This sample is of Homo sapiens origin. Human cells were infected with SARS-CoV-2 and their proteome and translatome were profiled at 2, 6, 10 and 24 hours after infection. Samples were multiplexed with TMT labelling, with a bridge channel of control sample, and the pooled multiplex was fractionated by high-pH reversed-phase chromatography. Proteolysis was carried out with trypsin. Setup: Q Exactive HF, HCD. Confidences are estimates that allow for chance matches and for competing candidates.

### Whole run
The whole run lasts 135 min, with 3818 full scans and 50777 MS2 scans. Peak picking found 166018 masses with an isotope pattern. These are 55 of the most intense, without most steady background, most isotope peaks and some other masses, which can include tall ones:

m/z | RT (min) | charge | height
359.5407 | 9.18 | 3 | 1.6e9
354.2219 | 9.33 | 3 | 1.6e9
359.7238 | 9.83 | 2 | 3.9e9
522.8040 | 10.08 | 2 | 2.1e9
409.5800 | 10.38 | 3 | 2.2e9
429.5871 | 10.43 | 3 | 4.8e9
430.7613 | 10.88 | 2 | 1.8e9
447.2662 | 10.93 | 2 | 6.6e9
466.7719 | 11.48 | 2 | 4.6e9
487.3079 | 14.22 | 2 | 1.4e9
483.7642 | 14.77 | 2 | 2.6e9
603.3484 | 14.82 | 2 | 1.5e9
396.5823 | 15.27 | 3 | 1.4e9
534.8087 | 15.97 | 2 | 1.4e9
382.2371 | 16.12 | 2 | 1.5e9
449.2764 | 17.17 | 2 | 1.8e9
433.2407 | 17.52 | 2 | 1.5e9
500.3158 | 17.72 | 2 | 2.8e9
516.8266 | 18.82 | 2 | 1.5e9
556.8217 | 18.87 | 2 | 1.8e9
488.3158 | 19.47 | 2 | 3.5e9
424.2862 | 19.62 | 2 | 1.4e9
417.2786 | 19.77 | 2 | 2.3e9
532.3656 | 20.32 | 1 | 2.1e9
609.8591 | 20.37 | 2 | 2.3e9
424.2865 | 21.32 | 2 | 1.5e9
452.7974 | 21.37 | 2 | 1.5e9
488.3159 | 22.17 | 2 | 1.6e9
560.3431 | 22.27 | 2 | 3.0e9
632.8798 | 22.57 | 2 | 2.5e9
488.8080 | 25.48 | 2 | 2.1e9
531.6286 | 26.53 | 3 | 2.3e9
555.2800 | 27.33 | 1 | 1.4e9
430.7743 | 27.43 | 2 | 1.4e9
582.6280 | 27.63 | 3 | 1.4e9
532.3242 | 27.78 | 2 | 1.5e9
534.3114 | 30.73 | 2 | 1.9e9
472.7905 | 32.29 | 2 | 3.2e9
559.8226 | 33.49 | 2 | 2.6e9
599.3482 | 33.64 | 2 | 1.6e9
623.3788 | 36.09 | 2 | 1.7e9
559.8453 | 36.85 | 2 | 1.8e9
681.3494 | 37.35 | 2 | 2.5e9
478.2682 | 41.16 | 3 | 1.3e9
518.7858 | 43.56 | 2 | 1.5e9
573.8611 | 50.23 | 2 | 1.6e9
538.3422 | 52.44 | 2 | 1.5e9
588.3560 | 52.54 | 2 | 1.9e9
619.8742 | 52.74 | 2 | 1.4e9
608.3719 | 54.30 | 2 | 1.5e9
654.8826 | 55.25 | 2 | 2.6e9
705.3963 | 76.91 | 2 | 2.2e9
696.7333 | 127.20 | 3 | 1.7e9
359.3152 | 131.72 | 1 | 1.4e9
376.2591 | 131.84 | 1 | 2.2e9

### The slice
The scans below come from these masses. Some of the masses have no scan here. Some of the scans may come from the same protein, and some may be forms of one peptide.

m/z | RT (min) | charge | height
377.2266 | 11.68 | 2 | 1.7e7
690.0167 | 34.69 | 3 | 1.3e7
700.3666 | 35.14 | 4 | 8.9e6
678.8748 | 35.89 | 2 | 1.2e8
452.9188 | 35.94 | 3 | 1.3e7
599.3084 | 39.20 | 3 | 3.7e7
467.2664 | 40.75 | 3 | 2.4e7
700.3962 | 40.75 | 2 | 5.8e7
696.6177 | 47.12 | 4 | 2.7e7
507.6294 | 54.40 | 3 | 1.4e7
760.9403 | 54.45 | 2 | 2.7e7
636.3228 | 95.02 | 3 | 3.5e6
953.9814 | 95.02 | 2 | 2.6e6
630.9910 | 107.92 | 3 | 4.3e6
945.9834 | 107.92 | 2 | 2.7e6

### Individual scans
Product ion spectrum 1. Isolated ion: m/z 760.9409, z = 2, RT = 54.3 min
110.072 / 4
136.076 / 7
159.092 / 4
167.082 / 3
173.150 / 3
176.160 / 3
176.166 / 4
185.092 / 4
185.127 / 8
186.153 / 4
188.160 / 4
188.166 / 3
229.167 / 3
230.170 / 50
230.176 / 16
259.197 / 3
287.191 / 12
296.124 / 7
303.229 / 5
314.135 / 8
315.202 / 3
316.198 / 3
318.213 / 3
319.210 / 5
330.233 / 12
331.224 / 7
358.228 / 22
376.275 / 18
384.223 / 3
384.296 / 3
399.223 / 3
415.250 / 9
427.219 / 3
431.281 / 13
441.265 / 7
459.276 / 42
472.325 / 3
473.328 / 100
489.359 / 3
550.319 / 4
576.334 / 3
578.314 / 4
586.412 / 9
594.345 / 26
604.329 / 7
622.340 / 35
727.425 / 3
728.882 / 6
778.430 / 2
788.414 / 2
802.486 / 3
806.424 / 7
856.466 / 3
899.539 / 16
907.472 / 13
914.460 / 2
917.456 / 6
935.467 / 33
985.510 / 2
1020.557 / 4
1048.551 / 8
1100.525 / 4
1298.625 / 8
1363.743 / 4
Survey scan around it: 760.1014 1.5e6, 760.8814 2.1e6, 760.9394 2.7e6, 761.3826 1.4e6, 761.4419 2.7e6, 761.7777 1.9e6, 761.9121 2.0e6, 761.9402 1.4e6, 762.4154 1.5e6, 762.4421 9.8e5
Peptide candidates:
- [TMT6plex]-GATYPSEIPK[TMT6plex] (confidence 99%)
Peak annotations:
110.072 / 4 [n/a]
136.076 / 7 [immonium Y]
159.092 / 4 [n/a]
167.082 / 3 [int PS-H2O]
173.150 / 3 [n/a]
176.160 / 3 [n/a]
176.166 / 4 [n/a]
185.092 / 4 [int PS]
185.127 / 8 [n/a]
186.153 / 4 [n/a]
188.160 / 4 [n/a]
188.166 / 3 [n/a]
229.167 / 3 [n/a]
230.170 / 50 [tag ion]
230.176 / 16 [n/a]
259.197 / 3 [a1]
287.191 / 12 [b1]
296.124 / 7 [int PSE-H2O]
303.229 / 5 [n/a]
314.135 / 8 [int PSE]
315.202 / 3 [n/a]
316.198 / 3 [n/a]
318.213 / 3 [n/a]
319.210 / 5 [n/a]
330.233 / 12 [a2]
331.224 / 7 [n/a]
358.228 / 22 [b2]
376.275 / 18 [y1]
384.223 / 3 [n/a]
384.296 / 3 [n/a]
399.223 / 3 [n/a]
415.250 / 9 [n/a]
427.219 / 3 [int PSEI]
431.281 / 13 [a3]
441.265 / 7 [b3-H2O]
459.276 / 42 [b3]
472.325 / 3 [n/a]
473.328 / 100 [y2]
489.359 / 3 [n/a]
550.319 / 4 [n/a]
576.334 / 3 [n/a]
578.314 / 4 [n/a]
586.412 / 9 [y3]
594.345 / 26 [a4]
604.329 / 7 [b4-H2O]
622.340 / 35 [b4]
727.425 / 3 [n/a]
728.882 / 6 [n/a]
778.430 / 2 [a6]
788.414 / 2 [b6-H2O]
802.486 / 3 [y5]
806.424 / 7 [b6]
856.466 / 3 [n/a]
899.539 / 16 [y6]
907.472 / 13 [a7]
914.460 / 2 [n/a]
917.456 / 6 [b7-H2O]
935.467 / 33 [b7]
985.510 / 2 [n/a]
1020.557 / 4 [a8]
1048.551 / 8 [b8]
1100.525 / 4 [n/a]
1298.625 / 8 [n/a]
1363.743 / 4 [n/a]

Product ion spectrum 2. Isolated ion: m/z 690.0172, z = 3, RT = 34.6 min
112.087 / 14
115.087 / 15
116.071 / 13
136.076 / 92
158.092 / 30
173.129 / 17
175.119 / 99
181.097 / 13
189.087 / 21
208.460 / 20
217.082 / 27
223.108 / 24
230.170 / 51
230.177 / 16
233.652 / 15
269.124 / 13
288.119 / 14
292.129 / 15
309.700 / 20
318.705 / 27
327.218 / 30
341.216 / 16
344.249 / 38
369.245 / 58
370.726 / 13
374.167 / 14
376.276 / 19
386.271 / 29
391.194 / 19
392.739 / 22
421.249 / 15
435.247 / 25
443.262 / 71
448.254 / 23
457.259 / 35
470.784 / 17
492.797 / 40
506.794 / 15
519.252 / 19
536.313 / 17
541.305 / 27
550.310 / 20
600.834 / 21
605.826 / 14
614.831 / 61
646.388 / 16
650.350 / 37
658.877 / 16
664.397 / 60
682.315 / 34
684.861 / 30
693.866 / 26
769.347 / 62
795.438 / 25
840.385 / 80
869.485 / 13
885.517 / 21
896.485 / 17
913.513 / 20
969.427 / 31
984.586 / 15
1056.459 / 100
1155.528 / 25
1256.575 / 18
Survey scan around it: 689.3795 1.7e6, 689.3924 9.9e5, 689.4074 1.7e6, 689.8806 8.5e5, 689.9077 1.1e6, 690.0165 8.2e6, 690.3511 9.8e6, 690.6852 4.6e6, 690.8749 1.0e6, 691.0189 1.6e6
Peptide candidates:
- [TMT6plex]-RPPTMTVSEASYQSER (confidence 99%)
Peak annotations:
112.087 / 14 [immonium R-NH3]
115.087 / 15 [n/a]
116.071 / 13 [n/a]
136.076 / 92 [immonium Y]
158.092 / 30 [y1-NH3]
173.129 / 17 [n/a]
175.119 / 99 [y1]
181.097 / 13 [n/a]
189.087 / 21 [int SE-CO]
208.460 / 20 [n/a]
217.082 / 27 [int SE]
223.108 / 24 [n/a]
230.170 / 51 [tag ion]
230.177 / 16 [n/a]
233.652 / 15 [b2-NH3^2]
269.124 / 13 [n/a]
288.119 / 14 [int SEA]
292.129 / 15 [int YQ]
309.700 / 20 [n/a]
318.705 / 27 [n/a]
327.218 / 30 [n/a]
341.216 / 16 [b4^2]
344.249 / 38 [n/a]
369.245 / 58 [n/a]
370.726 / 13 [n/a]
374.167 / 14 [y3-NH3]
376.276 / 19 [n/a]
386.271 / 29 [b1]
391.194 / 19 [y3]
392.739 / 22 [n/a]
421.249 / 15 [n/a]
435.247 / 25 [n/a]
443.262 / 71 [n/a]
448.254 / 23 [b6-H2O^2]
457.259 / 35 [b6^2]
470.784 / 17 [n/a]
492.797 / 40 [n/a]
506.794 / 15 [b7^2]
519.252 / 19 [y4]
536.313 / 17 [n/a]
541.305 / 27 [b8-H2O^2]
550.310 / 20 [b8^2]
600.834 / 21 [n/a]
605.826 / 14 [b9-H2O^2]
614.831 / 61 [b9^2]
646.388 / 16 [n/a]
650.350 / 37 [b10^2]
658.877 / 16 [n/a]
664.397 / 60 [b4-NH3]
682.315 / 34 [y5]
684.861 / 30 [b11-H2O^2]
693.866 / 26 [b11^2]
769.347 / 62 [y6]
795.438 / 25 [b5-NH3]
840.385 / 80 [y7]
869.485 / 13 [n/a]
885.517 / 21 [a6]
896.485 / 17 [b6-NH3]
913.513 / 20 [b6]
969.427 / 31 [y8]
984.586 / 15 [n/a]
1056.459 / 100 [y9]
1155.528 / 25 [y10]
1256.575 / 18 [y11]

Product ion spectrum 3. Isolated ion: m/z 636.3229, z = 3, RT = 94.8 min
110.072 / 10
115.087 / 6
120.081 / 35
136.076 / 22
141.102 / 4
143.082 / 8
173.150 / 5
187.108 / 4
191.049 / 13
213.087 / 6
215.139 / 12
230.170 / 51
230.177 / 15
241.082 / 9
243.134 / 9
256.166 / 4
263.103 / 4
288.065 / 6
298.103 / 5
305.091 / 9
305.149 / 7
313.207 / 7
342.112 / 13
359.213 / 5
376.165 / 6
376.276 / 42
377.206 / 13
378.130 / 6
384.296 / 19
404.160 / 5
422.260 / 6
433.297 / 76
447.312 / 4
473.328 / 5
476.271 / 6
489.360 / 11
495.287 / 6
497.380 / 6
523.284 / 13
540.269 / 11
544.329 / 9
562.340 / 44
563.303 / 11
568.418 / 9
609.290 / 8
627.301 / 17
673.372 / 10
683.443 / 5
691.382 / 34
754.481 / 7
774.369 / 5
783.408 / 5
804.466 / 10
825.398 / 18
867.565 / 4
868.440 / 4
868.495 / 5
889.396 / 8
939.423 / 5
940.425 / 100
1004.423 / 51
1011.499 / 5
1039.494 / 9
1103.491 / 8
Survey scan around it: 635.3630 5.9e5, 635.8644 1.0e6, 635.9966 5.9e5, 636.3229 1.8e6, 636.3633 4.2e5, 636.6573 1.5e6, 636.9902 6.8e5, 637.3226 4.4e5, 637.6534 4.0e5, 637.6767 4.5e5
Peptide candidates:
- [TMT6plex]-M[Oxidation]YSFDDVLEEGK[TMT6plex] (confidence 99%)
Peak annotations:
110.072 / 10 [n/a]
115.087 / 6 [n/a]
120.081 / 35 [immonium F]
136.076 / 22 [immonium Y]
141.102 / 4 [n/a]
143.082 / 8 [n/a]
173.150 / 5 [n/a]
187.108 / 4 [n/a]
191.049 / 13 [n/a]
213.087 / 6 [n/a]
215.139 / 12 [int LE-CO]
230.170 / 51 [tag ion]
230.177 / 15 [n/a]
241.082 / 9 [n/a]
243.134 / 9 [int LE]
256.166 / 4 [n/a]
263.103 / 4 [int FD]
288.065 / 6 [n/a]
298.103 / 5 [n/a]
305.091 / 9 [n/a]
305.149 / 7 [n/a]
313.207 / 7 [n/a]
342.112 / 13 [n/a]
359.213 / 5 [n/a]
376.165 / 6 [n/a]
376.276 / 42 [y1]
377.206 / 13 [b1]
378.130 / 6 [int FDD]
384.296 / 19 [n/a]
404.160 / 5 [n/a]
422.260 / 6 [n/a]
433.297 / 76 [y2]
447.312 / 4 [n/a]
473.328 / 5 [n/a]
476.271 / 6 [b2-CH4SO]
489.360 / 11 [n/a]
495.287 / 6 [n/a]
497.380 / 6 [n/a]
523.284 / 13 [n/a]
540.269 / 11 [b2]
544.329 / 9 [y3-H2O]
562.340 / 44 [y3]
563.303 / 11 [b3-CH4SO]
568.418 / 9 [n/a]
609.290 / 8 [b3-H2O]
627.301 / 17 [b3]
673.372 / 10 [y4-H2O]
683.443 / 5 [n/a]
691.382 / 34 [y4]
754.481 / 7 [n/a]
774.369 / 5 [b4]
783.408 / 5 [n/a]
804.466 / 10 [y5]
825.398 / 18 [b5-CH4SO]
867.565 / 4 [n/a]
868.440 / 4 [n/a]
868.495 / 5 [n/a]
889.396 / 8 [b5]
939.423 / 5 [n/a]
940.425 / 100 [b6-CH4SO]
1004.423 / 51 [b6]
1011.499 / 5 [n/a]
1039.494 / 9 [b7-CH4SO]
1103.491 / 8 [b7]

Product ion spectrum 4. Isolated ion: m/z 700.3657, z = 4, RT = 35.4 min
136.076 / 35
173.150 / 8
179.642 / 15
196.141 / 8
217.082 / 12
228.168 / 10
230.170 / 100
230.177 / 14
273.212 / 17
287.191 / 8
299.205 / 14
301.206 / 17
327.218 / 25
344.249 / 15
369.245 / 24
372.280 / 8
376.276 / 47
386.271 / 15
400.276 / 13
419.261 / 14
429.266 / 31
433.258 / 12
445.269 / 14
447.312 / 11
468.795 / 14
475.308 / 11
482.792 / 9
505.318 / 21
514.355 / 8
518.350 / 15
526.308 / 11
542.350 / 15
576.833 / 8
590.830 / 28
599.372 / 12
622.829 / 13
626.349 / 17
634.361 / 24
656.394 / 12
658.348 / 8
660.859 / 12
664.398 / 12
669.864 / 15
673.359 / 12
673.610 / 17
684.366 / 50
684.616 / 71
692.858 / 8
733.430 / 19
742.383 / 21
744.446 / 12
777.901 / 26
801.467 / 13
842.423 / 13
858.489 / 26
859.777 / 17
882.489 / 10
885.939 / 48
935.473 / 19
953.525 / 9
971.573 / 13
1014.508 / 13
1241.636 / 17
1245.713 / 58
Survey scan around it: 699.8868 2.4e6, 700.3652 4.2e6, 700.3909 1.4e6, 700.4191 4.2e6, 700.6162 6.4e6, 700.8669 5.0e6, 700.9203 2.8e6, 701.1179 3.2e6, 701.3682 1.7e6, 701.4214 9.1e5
Peptide candidates:
- [TMT6plex]-RPPTM[Oxidation]TVSEASYQSERVEEK[TMT6plex] (confidence 99%)
Peak annotations:
136.076 / 35 [immonium Y]
173.150 / 8 [n/a]
179.642 / 15 [n/a]
196.141 / 8 [n/a]
217.082 / 12 [n/a]
228.168 / 10 [n/a]
230.170 / 100 [tag ion]
230.177 / 14 [n/a]
273.212 / 17 [n/a]
287.191 / 8 [n/a]
299.205 / 14 [n/a]
301.206 / 17 [n/a]
327.218 / 25 [n/a]
344.249 / 15 [n/a]
369.245 / 24 [n/a]
372.280 / 8 [n/a]
376.276 / 47 [y1]
386.271 / 15 [b1]
400.276 / 13 [n/a]
419.261 / 14 [n/a]
429.266 / 31 [n/a]
433.258 / 12 [n/a]
445.269 / 14 [y5^2]
447.312 / 11 [n/a]
468.795 / 14 [n/a]
475.308 / 11 [n/a]
482.792 / 9 [n/a]
505.318 / 21 [y2]
514.355 / 8 [n/a]
518.350 / 15 [n/a]
526.308 / 11 [n/a]
542.350 / 15 [n/a]
576.833 / 8 [n/a]
590.830 / 28 [n/a]
599.372 / 12 [n/a]
622.829 / 13 [b9^2]
626.349 / 17 [n/a]
634.361 / 24 [y3]
656.394 / 12 [n/a]
658.348 / 8 [b10^2]
660.859 / 12 [n/a]
664.398 / 12 [b4-NH3]
669.864 / 15 [n/a]
673.359 / 12 [n/a]
673.610 / 17 [n/a]
684.366 / 50 [parent-CH4SO^4]
684.616 / 71 [parent-CH4SO^4 iso1]
692.858 / 8 [b11-H2O^2]
733.430 / 19 [y4]
742.383 / 21 [y10^2]
744.446 / 12 [n/a]
777.901 / 26 [y11^2]
801.467 / 13 [n/a]
842.423 / 13 [y12^2]
858.489 / 26 [n/a]
859.777 / 17 [n/a]
882.489 / 10 [n/a]
885.939 / 48 [y13^2]
935.473 / 19 [y14^2]
953.525 / 9 [n/a]
971.573 / 13 [n/a]
1014.508 / 13 [n/a]
1241.636 / 17 [n/a]
1245.713 / 58 [n/a]

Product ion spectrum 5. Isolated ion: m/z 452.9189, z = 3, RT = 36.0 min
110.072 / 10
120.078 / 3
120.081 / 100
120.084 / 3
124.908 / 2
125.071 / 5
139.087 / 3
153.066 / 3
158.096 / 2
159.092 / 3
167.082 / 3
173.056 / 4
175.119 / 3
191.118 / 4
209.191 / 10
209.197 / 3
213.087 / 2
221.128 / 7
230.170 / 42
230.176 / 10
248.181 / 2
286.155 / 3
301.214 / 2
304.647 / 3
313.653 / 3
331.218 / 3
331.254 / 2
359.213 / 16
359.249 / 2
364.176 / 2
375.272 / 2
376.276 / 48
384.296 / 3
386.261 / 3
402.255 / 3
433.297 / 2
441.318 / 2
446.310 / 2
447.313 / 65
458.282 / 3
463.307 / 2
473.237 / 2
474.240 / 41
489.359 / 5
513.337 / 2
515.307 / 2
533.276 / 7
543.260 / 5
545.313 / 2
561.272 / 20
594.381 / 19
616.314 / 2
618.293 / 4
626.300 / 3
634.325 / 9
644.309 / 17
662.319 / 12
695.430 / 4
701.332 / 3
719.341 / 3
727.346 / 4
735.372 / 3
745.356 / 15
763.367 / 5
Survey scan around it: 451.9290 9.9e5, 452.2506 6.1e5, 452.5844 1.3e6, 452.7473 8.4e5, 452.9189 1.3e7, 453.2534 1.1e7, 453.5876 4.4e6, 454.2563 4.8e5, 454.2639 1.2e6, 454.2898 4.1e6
Peptide candidates:
- [TMT6plex]-EDSTTFAK[TMT6plex] (confidence 99%)
Peak annotations:
110.072 / 10 [n/a]
120.078 / 3 [n/a]
120.081 / 100 [immonium F]
120.084 / 3 [n/a]
124.908 / 2 [n/a]
125.071 / 5 [n/a]
139.087 / 3 [n/a]
153.066 / 3 [n/a]
158.096 / 2 [n/a]
159.092 / 3 [n/a]
167.082 / 3 [n/a]
173.056 / 4 [n/a]
175.119 / 3 [n/a]
191.118 / 4 [n/a]
209.191 / 10 [n/a]
209.197 / 3 [n/a]
213.087 / 2 [n/a]
221.128 / 7 [n/a]
230.170 / 42 [tag ion]
230.176 / 10 [n/a]
248.181 / 2 [n/a]
286.155 / 3 [n/a]
301.214 / 2 [n/a]
304.647 / 3 [n/a]
313.653 / 3 [n/a]
331.218 / 3 [a1]
331.254 / 2 [n/a]
359.213 / 16 [b1]
359.249 / 2 [y1-NH3]
364.176 / 2 [n/a]
375.272 / 2 [n/a]
376.276 / 48 [y1]
384.296 / 3 [n/a]
386.261 / 3 [n/a]
402.255 / 3 [n/a]
433.297 / 2 [n/a]
441.318 / 2 [n/a]
446.310 / 2 [n/a]
447.313 / 65 [y2]
458.282 / 3 [n/a]
463.307 / 2 [n/a]
473.237 / 2 [n/a]
474.240 / 41 [b2]
489.359 / 5 [n/a]
513.337 / 2 [n/a]
515.307 / 2 [n/a]
533.276 / 7 [a3]
543.260 / 5 [b3-H2O]
545.313 / 2 [n/a]
561.272 / 20 [b3]
594.381 / 19 [y3]
616.314 / 2 [n/a]
618.293 / 4 [n/a]
626.300 / 3 [n/a]
634.325 / 9 [a4]
644.309 / 17 [b4-H2O]
662.319 / 12 [b4]
695.430 / 4 [y4]
701.332 / 3 [n/a]
719.341 / 3 [n/a]
727.346 / 4 [n/a]
735.372 / 3 [a5]
745.356 / 15 [b5-H2O]
763.367 / 5 [b5]

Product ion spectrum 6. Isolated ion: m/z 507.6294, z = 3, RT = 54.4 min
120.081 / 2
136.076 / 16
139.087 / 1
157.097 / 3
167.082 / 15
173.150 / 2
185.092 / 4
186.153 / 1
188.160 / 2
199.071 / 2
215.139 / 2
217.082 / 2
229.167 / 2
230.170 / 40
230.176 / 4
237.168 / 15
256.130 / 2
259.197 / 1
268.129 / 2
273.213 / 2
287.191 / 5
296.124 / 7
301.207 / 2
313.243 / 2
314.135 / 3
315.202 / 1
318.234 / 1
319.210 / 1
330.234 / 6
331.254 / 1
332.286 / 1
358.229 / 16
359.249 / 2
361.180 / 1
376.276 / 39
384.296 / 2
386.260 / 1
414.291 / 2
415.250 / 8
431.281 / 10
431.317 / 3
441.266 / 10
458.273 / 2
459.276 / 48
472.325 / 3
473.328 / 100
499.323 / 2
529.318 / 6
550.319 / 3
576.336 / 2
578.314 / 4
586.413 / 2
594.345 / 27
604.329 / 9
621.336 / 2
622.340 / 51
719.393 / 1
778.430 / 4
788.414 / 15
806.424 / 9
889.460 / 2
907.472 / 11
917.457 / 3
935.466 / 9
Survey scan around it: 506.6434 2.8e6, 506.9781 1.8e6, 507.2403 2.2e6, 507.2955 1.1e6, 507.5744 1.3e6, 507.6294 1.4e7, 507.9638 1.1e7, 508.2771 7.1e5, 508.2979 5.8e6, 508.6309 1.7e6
Same neutral mass as scan 1, at another charge and at about the same time. The peaks in common include scan 1's b2, b3, b4, b6, b7, y1, y2 and y3.
Peptide candidates:
- [TMT6plex]-GATYPSEIPK[TMT6plex] (confidence 99%)
Peak annotations:
120.081 / 2 [n/a]
136.076 / 16 [immonium Y]
139.087 / 1 [n/a]
157.097 / 3 [int PS-CO]
167.082 / 15 [int PS-H2O]
173.150 / 2 [n/a]
185.092 / 4 [int PS]
186.153 / 1 [n/a]
188.160 / 2 [n/a]
199.071 / 2 [int SE-H2O]
215.139 / 2 [n/a]
217.082 / 2 [int SE]
229.167 / 2 [n/a]
230.170 / 40 [tag ion]
230.176 / 4 [n/a]
237.168 / 15 [y2^2]
256.130 / 2 [n/a]
259.197 / 1 [a1]
268.129 / 2 [n/a]
273.213 / 2 [n/a]
287.191 / 5 [b1]
296.124 / 7 [int PSE-H2O]
301.207 / 2 [n/a]
313.243 / 2 [n/a]
314.135 / 3 [int PSE]
315.202 / 1 [n/a]
318.234 / 1 [n/a]
319.210 / 1 [n/a]
330.234 / 6 [a2]
331.254 / 1 [n/a]
332.286 / 1 [n/a]
358.229 / 16 [b2]
359.249 / 2 [y1-NH3]
361.180 / 1 [n/a]
376.276 / 39 [y1]
384.296 / 2 [n/a]
386.260 / 1 [n/a]
414.291 / 2 [n/a]
415.250 / 8 [n/a]
431.281 / 10 [a3]
431.317 / 3 [n/a]
441.266 / 10 [b3-H2O]
458.273 / 2 [n/a]
459.276 / 48 [b3]
472.325 / 3 [n/a]
473.328 / 100 [y2]
499.323 / 2 [n/a]
529.318 / 6 [n/a]
550.319 / 3 [n/a]
576.336 / 2 [n/a]
578.314 / 4 [n/a]
586.413 / 2 [y3]
594.345 / 27 [a4]
604.329 / 9 [b4-H2O]
621.336 / 2 [n/a]
622.340 / 51 [b4]
719.393 / 1 [b5]
778.430 / 4 [a6]
788.414 / 15 [b6-H2O]
806.424 / 9 [b6]
889.460 / 2 [n/a]
907.472 / 11 [a7]
917.457 / 3 [b7-H2O]
935.466 / 9 [b7]

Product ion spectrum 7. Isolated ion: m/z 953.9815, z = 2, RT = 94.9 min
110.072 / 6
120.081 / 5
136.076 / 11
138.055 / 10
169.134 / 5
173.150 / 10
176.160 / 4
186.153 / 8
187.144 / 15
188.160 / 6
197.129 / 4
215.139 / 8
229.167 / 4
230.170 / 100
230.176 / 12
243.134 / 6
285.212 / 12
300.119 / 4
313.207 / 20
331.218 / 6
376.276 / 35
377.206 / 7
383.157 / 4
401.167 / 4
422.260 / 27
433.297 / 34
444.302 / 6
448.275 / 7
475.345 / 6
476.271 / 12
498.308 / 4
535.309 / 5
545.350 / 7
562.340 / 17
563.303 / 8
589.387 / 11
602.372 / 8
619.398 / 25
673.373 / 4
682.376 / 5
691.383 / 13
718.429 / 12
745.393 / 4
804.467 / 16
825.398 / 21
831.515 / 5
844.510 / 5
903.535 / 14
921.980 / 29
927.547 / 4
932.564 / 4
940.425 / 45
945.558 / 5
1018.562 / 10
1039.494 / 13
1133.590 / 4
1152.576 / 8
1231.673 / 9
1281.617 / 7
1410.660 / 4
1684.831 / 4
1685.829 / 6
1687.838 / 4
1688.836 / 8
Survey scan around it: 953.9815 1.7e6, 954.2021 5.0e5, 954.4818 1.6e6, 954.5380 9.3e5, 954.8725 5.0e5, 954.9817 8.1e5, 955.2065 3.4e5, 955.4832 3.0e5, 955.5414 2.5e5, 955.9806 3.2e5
The same neutral mass as scan 3, in a different charge state and at about the same time. The peaks in common include that scan's b1, y1, y2, y3, y4 and y5.
Peptide candidates:
- [TMT6plex]-M[Oxidation]YSFDDVLEEGK[TMT6plex] (confidence 99%)
Peak annotations:
110.072 / 6 [n/a]
120.081 / 5 [immonium F]
136.076 / 11 [immonium Y]
138.055 / 10 [n/a]
169.134 / 5 [n/a]
173.150 / 10 [n/a]
176.160 / 4 [n/a]
186.153 / 8 [n/a]
187.144 / 15 [n/a]
188.160 / 6 [n/a]
197.129 / 4 [n/a]
215.139 / 8 [n/a]
229.167 / 4 [n/a]
230.170 / 100 [tag ion]
230.176 / 12 [n/a]
243.134 / 6 [n/a]
285.212 / 12 [n/a]
300.119 / 4 [n/a]
313.207 / 20 [n/a]
331.218 / 6 [n/a]
376.276 / 35 [y1]
377.206 / 7 [b1]
383.157 / 4 [n/a]
401.167 / 4 [n/a]
422.260 / 27 [n/a]
433.297 / 34 [y2]
444.302 / 6 [n/a]
448.275 / 7 [n/a]
475.345 / 6 [n/a]
476.271 / 12 [b2-CH4SO]
498.308 / 4 [n/a]
535.309 / 5 [n/a]
545.350 / 7 [n/a]
562.340 / 17 [y3]
563.303 / 8 [b3-CH4SO]
589.387 / 11 [n/a]
602.372 / 8 [n/a]
619.398 / 25 [n/a]
673.373 / 4 [y4-H2O]
682.376 / 5 [n/a]
691.383 / 13 [y4]
718.429 / 12 [n/a]
745.393 / 4 [n/a]
804.467 / 16 [y5]
825.398 / 21 [b5-CH4SO]
831.515 / 5 [n/a]
844.510 / 5 [n/a]
903.535 / 14 [y6]
921.980 / 29 [parent-CH4SO^2]
927.547 / 4 [n/a]
932.564 / 4 [n/a]
940.425 / 45 [b6-CH4SO]
945.558 / 5 [n/a]
1018.562 / 10 [y7]
1039.494 / 13 [b7-CH4SO]
1133.590 / 4 [y8]
1152.576 / 8 [b8-CH4SO]
1231.673 / 9 [n/a]
1281.617 / 7 [b9-CH4SO]
1410.660 / 4 [b10-CH4SO]
1684.831 / 4 [n/a]
1685.829 / 6 [n/a]
1687.838 / 4 [n/a]
1688.836 / 8 [n/a]

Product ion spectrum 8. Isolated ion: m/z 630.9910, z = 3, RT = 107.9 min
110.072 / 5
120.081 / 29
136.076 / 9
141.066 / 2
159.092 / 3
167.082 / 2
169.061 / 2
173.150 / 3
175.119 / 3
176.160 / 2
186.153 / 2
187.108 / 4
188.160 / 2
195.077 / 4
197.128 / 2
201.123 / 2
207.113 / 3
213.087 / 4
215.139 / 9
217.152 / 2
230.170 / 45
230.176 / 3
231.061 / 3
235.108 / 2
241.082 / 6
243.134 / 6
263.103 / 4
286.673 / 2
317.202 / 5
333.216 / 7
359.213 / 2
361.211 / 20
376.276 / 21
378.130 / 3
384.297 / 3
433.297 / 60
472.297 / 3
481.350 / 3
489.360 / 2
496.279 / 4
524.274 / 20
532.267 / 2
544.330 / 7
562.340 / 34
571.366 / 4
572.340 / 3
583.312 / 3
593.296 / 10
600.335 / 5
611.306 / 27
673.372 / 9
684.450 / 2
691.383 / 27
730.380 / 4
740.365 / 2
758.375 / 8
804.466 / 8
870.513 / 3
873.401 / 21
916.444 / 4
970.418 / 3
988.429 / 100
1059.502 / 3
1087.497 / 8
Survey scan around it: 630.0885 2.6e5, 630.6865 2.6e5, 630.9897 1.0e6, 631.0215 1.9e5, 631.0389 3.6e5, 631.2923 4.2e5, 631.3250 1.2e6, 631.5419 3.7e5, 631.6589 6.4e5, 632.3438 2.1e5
Compared with scan 3, this peptide measures about 16.00 Da lighter. Recurring here: that scan's y1, y2, y3, y4 and y5. Shifted by that mass: that scan's b1 to 361.211, b2 to 524.274, b3 to 611.306, b4 to 758.375, b5 to 873.401.
Peptide candidates:
- [TMT6plex]-MYSFDDVLEEGK[TMT6plex] (confidence 99%)
Peak annotations:
110.072 / 5 [n/a]
120.081 / 29 [immonium F]
136.076 / 9 [immonium Y]
141.066 / 2 [n/a]
159.092 / 3 [n/a]
167.082 / 2 [n/a]
169.061 / 2 [n/a]
173.150 / 3 [n/a]
175.119 / 3 [n/a]
176.160 / 2 [n/a]
186.153 / 2 [n/a]
187.108 / 4 [n/a]
188.160 / 2 [n/a]
195.077 / 4 [n/a]
197.128 / 2 [n/a]
201.123 / 2 [n/a]
207.113 / 3 [int SF-CO]
213.087 / 4 [n/a]
215.139 / 9 [int LE-CO]
217.152 / 2 [y2^2]
230.170 / 45 [tag ion]
230.176 / 3 [n/a]
231.061 / 3 [int DD]
235.108 / 2 [int SF]
241.082 / 6 [n/a]
243.134 / 6 [int LE]
263.103 / 4 [int FD]
286.673 / 2 [n/a]
317.202 / 5 [n/a]
333.216 / 7 [a1]
359.213 / 2 [n/a]
361.211 / 20 [b1]
376.276 / 21 [y1]
378.130 / 3 [int FDD]
384.297 / 3 [n/a]
433.297 / 60 [y2]
472.297 / 3 [n/a]
481.350 / 3 [n/a]
489.360 / 2 [n/a]
496.279 / 4 [a2]
524.274 / 20 [b2]
532.267 / 2 [n/a]
544.330 / 7 [y3-H2O]
562.340 / 34 [y3]
571.366 / 4 [n/a]
572.340 / 3 [n/a]
583.312 / 3 [a3]
593.296 / 10 [b3-H2O]
600.335 / 5 [n/a]
611.306 / 27 [b3]
673.372 / 9 [y4-H2O]
684.450 / 2 [n/a]
691.383 / 27 [y4]
730.380 / 4 [a4]
740.365 / 2 [b4-H2O]
758.375 / 8 [b4]
804.466 / 8 [y5]
870.513 / 3 [n/a]
873.401 / 21 [b5]
916.444 / 4 [n/a]
970.418 / 3 [b6-H2O]
988.429 / 100 [b6]
1059.502 / 3 [a7]
1087.497 / 8 [b7]

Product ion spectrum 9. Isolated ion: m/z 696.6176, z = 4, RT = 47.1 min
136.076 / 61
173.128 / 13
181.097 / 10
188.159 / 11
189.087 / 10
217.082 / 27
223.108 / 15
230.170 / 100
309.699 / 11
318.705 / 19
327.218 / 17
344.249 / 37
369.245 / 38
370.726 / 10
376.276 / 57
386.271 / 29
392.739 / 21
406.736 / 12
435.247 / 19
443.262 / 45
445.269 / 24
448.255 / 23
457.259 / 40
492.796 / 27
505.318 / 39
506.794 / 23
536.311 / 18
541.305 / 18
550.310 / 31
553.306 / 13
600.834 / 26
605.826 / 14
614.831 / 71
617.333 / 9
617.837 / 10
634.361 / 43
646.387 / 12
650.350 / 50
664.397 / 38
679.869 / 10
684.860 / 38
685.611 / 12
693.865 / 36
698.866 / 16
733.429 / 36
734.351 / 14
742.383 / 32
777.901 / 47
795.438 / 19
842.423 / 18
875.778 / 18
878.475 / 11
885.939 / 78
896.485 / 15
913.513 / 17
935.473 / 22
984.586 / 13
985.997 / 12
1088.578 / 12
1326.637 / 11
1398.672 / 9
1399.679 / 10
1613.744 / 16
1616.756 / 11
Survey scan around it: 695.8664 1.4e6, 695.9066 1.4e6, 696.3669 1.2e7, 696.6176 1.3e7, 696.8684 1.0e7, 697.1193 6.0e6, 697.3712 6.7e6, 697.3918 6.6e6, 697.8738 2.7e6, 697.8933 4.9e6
Peptide candidates:
- [TMT6plex]-RPPTMTVSEASYQSERVEEK[TMT6plex] picked at isotope +1 (confidence 99%)
Peak annotations:
136.076 / 61 [immonium Y]
173.128 / 13 [n/a]
181.097 / 10 [n/a]
188.159 / 11 [n/a]
189.087 / 10 [int SE-CO]
217.082 / 27 [int SE]
223.108 / 15 [n/a]
230.170 / 100 [tag ion]
309.699 / 11 [n/a]
318.705 / 19 [n/a]
327.218 / 17 [n/a]
344.249 / 37 [n/a]
369.245 / 38 [n/a]
370.726 / 10 [n/a]
376.276 / 57 [y1]
386.271 / 29 [b1]
392.739 / 21 [n/a]
406.736 / 12 [b5^2]
435.247 / 19 [n/a]
443.262 / 45 [n/a]
445.269 / 24 [y5^2]
448.255 / 23 [b6-H2O^2]
457.259 / 40 [b6^2]
492.796 / 27 [n/a]
505.318 / 39 [y2]
506.794 / 23 [b7^2]
536.311 / 18 [n/a]
541.305 / 18 [b8-H2O^2]
550.310 / 31 [b8^2]
553.306 / 13 [y7^2]
600.834 / 26 [n/a]
605.826 / 14 [b9-H2O^2]
614.831 / 71 [b9^2]
617.333 / 9 [y8^2]
617.837 / 10 [y8^2 iso1]
634.361 / 43 [y3]
646.387 / 12 [n/a]
650.350 / 50 [b10^2]
664.397 / 38 [b4-NH3]
679.869 / 10 [n/a]
684.860 / 38 [b11-H2O^2]
685.611 / 12 [n/a]
693.865 / 36 [b11^2]
698.866 / 16 [y9^2]
733.429 / 36 [y4]
734.351 / 14 [n/a]
742.383 / 32 [y10^2]
777.901 / 47 [y11^2]
795.438 / 19 [b5-NH3]
842.423 / 18 [y12^2]
875.778 / 18 [n/a]
878.475 / 11 [n/a]
885.939 / 78 [y13^2]
896.485 / 15 [b6-NH3]
913.513 / 17 [b6]
935.473 / 22 [y14^2]
984.586 / 13 [n/a]
985.997 / 12 [y15^2]
1088.578 / 12 [y7-NH3]
1326.637 / 11 [n/a]
1398.672 / 9 [n/a]
1399.679 / 10 [n/a]
1613.744 / 16 [n/a]
1616.756 / 11 [n/a]

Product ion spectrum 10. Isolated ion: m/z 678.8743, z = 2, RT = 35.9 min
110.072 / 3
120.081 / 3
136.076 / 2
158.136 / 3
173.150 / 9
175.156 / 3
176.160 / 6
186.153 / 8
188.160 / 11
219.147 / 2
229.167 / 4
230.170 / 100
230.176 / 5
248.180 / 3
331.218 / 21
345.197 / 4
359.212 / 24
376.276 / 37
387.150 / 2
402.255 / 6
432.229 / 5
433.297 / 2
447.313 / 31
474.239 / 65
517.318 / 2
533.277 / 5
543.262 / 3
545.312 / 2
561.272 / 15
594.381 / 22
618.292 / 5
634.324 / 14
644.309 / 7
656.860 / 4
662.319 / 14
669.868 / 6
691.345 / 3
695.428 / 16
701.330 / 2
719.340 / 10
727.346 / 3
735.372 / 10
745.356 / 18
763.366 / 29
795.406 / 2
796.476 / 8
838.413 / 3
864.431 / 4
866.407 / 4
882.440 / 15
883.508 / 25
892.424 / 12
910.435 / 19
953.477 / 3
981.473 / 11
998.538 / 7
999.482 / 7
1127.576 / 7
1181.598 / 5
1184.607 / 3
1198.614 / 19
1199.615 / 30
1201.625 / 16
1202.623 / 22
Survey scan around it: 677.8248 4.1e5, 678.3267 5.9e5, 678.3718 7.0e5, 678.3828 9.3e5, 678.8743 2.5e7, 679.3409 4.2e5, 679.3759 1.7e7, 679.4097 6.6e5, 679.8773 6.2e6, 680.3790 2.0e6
The same neutral mass as scan 5, in a different charge state and at about the same time. Recurring here: that scan's b2, b3, b4, b5, y1, y2, y3 and y4.
Peptide candidates:
- [TMT6plex]-EDSTTFAK[TMT6plex] (confidence 99%)
Peak annotations:
110.072 / 3 [n/a]
120.081 / 3 [immonium F]
136.076 / 2 [n/a]
158.136 / 3 [n/a]
173.150 / 9 [n/a]
175.156 / 3 [n/a]
176.160 / 6 [n/a]
186.153 / 8 [n/a]
188.160 / 11 [n/a]
219.147 / 2 [n/a]
229.167 / 4 [n/a]
230.170 / 100 [tag ion]
230.176 / 5 [n/a]
248.180 / 3 [n/a]
331.218 / 21 [a1]
345.197 / 4 [n/a]
359.212 / 24 [b1]
376.276 / 37 [y1]
387.150 / 2 [n/a]
402.255 / 6 [n/a]
432.229 / 5 [n/a]
433.297 / 2 [n/a]
447.313 / 31 [y2]
474.239 / 65 [b2]
517.318 / 2 [n/a]
533.277 / 5 [a3]
543.262 / 3 [b3-H2O]
545.312 / 2 [n/a]
561.272 / 15 [b3]
594.381 / 22 [y3]
618.292 / 5 [n/a]
634.324 / 14 [a4]
644.309 / 7 [b4-H2O]
656.860 / 4 [n/a]
662.319 / 14 [b4]
669.868 / 6 [parent-H2O^2]
691.345 / 3 [n/a]
695.428 / 16 [y4]
701.330 / 2 [n/a]
719.340 / 10 [n/a]
727.346 / 3 [n/a]
735.372 / 10 [a5]
745.356 / 18 [b5-H2O]
763.366 / 29 [b5]
795.406 / 2 [n/a]
796.476 / 8 [y5]
838.413 / 3 [n/a]
864.431 / 4 [n/a]
866.407 / 4 [n/a]
882.440 / 15 [a6]
883.508 / 25 [y6]
892.424 / 12 [b6-H2O]
910.435 / 19 [b6]
953.477 / 3 [a7]
981.473 / 11 [b7]
998.538 / 7 [y7]
999.482 / 7 [n/a]
1127.576 / 7 [n/a]
1181.598 / 5 [n/a]
1184.607 / 3 [n/a]
1198.614 / 19 [n/a]
1199.615 / 30 [n/a]
1201.625 / 16 [n/a]
1202.623 / 22 [n/a]

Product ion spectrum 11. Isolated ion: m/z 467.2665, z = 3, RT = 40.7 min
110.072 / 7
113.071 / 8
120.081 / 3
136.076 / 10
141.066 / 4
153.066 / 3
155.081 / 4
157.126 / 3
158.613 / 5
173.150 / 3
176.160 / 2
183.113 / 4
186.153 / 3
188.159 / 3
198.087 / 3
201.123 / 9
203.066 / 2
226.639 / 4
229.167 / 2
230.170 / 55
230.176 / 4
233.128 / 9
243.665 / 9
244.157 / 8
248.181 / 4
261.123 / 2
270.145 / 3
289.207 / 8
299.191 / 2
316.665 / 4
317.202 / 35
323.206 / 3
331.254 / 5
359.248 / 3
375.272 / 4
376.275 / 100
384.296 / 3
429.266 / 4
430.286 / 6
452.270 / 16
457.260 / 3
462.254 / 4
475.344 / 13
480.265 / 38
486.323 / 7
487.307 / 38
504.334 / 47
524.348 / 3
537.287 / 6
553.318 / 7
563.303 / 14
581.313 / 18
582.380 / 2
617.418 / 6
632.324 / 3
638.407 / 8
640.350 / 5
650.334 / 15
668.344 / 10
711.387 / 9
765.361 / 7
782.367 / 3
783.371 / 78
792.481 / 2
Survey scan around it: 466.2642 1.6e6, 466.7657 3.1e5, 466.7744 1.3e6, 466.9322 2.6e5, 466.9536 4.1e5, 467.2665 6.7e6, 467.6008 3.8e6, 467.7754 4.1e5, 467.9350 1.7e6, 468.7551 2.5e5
Peptide candidates:
- [TMT6plex]-SYTSDLQK[TMT6plex] (confidence 99%)
Peak annotations:
110.072 / 7 [n/a]
113.071 / 8 [n/a]
120.081 / 3 [n/a]
136.076 / 10 [immonium Y]
141.066 / 4 [n/a]
153.066 / 3 [n/a]
155.081 / 4 [n/a]
157.126 / 3 [n/a]
158.613 / 5 [n/a]
173.150 / 3 [n/a]
176.160 / 2 [n/a]
183.113 / 4 [n/a]
186.153 / 3 [n/a]
188.159 / 3 [n/a]
198.087 / 3 [n/a]
201.123 / 9 [n/a]
203.066 / 2 [int SD]
226.639 / 4 [n/a]
229.167 / 2 [n/a]
230.170 / 55 [tag ion]
230.176 / 4 [n/a]
233.128 / 9 [n/a]
243.665 / 9 [n/a]
244.157 / 8 [y2-NH3^2]
248.181 / 4 [n/a]
261.123 / 2 [n/a]
270.145 / 3 [n/a]
289.207 / 8 [a1]
299.191 / 2 [n/a]
316.665 / 4 [n/a]
317.202 / 35 [b1]
323.206 / 3 [n/a]
331.254 / 5 [n/a]
359.248 / 3 [y1-NH3]
375.272 / 4 [n/a]
376.275 / 100 [y1]
384.296 / 3 [n/a]
429.266 / 4 [n/a]
430.286 / 6 [n/a]
452.270 / 16 [a2]
457.260 / 3 [n/a]
462.254 / 4 [b2-H2O]
475.344 / 13 [n/a]
480.265 / 38 [b2]
486.323 / 7 [y2-H2O]
487.307 / 38 [y2-NH3]
504.334 / 47 [y2]
524.348 / 3 [n/a]
537.287 / 6 [n/a]
553.318 / 7 [a3]
563.303 / 14 [b3-H2O]
581.313 / 18 [b3]
582.380 / 2 [n/a]
617.418 / 6 [y3]
632.324 / 3 [n/a]
638.407 / 8 [n/a]
640.350 / 5 [a4]
650.334 / 15 [b4-H2O]
668.344 / 10 [b4]
711.387 / 9 [n/a]
765.361 / 7 [b5-H2O]
782.367 / 3 [n/a]
783.371 / 78 [b5]
792.481 / 2 [n/a]

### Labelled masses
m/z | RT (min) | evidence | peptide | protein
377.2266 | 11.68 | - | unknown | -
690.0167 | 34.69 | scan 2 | [TMT6plex]-RPPTMTVSEASYQSER | LMO7
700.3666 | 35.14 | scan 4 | [TMT6plex]-RPPTM[Oxidation]TVSEASYQSERVEEK[TMT6plex] | LMO7
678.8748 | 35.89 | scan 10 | [TMT6plex]-EDSTTFAK[TMT6plex] | LMO7
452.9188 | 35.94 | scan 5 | [TMT6plex]-EDSTTFAK[TMT6plex] | LMO7
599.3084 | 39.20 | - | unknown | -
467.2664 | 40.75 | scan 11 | [TMT6plex]-SYTSDLQK[TMT6plex] | LMO7
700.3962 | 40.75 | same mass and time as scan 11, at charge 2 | [TMT6plex]-SYTSDLQK[TMT6plex] | LMO7
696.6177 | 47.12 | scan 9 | [TMT6plex]-RPPTMTVSEASYQSERVEEK[TMT6plex] picked at isotope +1 | LMO7
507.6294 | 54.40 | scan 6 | [TMT6plex]-GATYPSEIPK[TMT6plex] | LMO7
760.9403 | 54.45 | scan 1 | [TMT6plex]-GATYPSEIPK[TMT6plex] | LMO7
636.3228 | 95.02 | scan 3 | [TMT6plex]-M[Oxidation]YSFDDVLEEGK[TMT6plex] | LMO7
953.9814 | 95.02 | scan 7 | [TMT6plex]-M[Oxidation]YSFDDVLEEGK[TMT6plex] | LMO7
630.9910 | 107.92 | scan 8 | [TMT6plex]-MYSFDDVLEEGK[TMT6plex] | LMO7
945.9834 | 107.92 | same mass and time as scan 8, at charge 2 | [TMT6plex]-MYSFDDVLEEGK[TMT6plex] | LMO7

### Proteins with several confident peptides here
- Scans 1, 2, 3, 4, 5, 6, 7, 8, 9, 10 and 11: 6 peptides of LIM domain only protein 7 (LMO7, Q8WWI1). These scans cover residues 751-758 and 803-852 of its 1683 residues.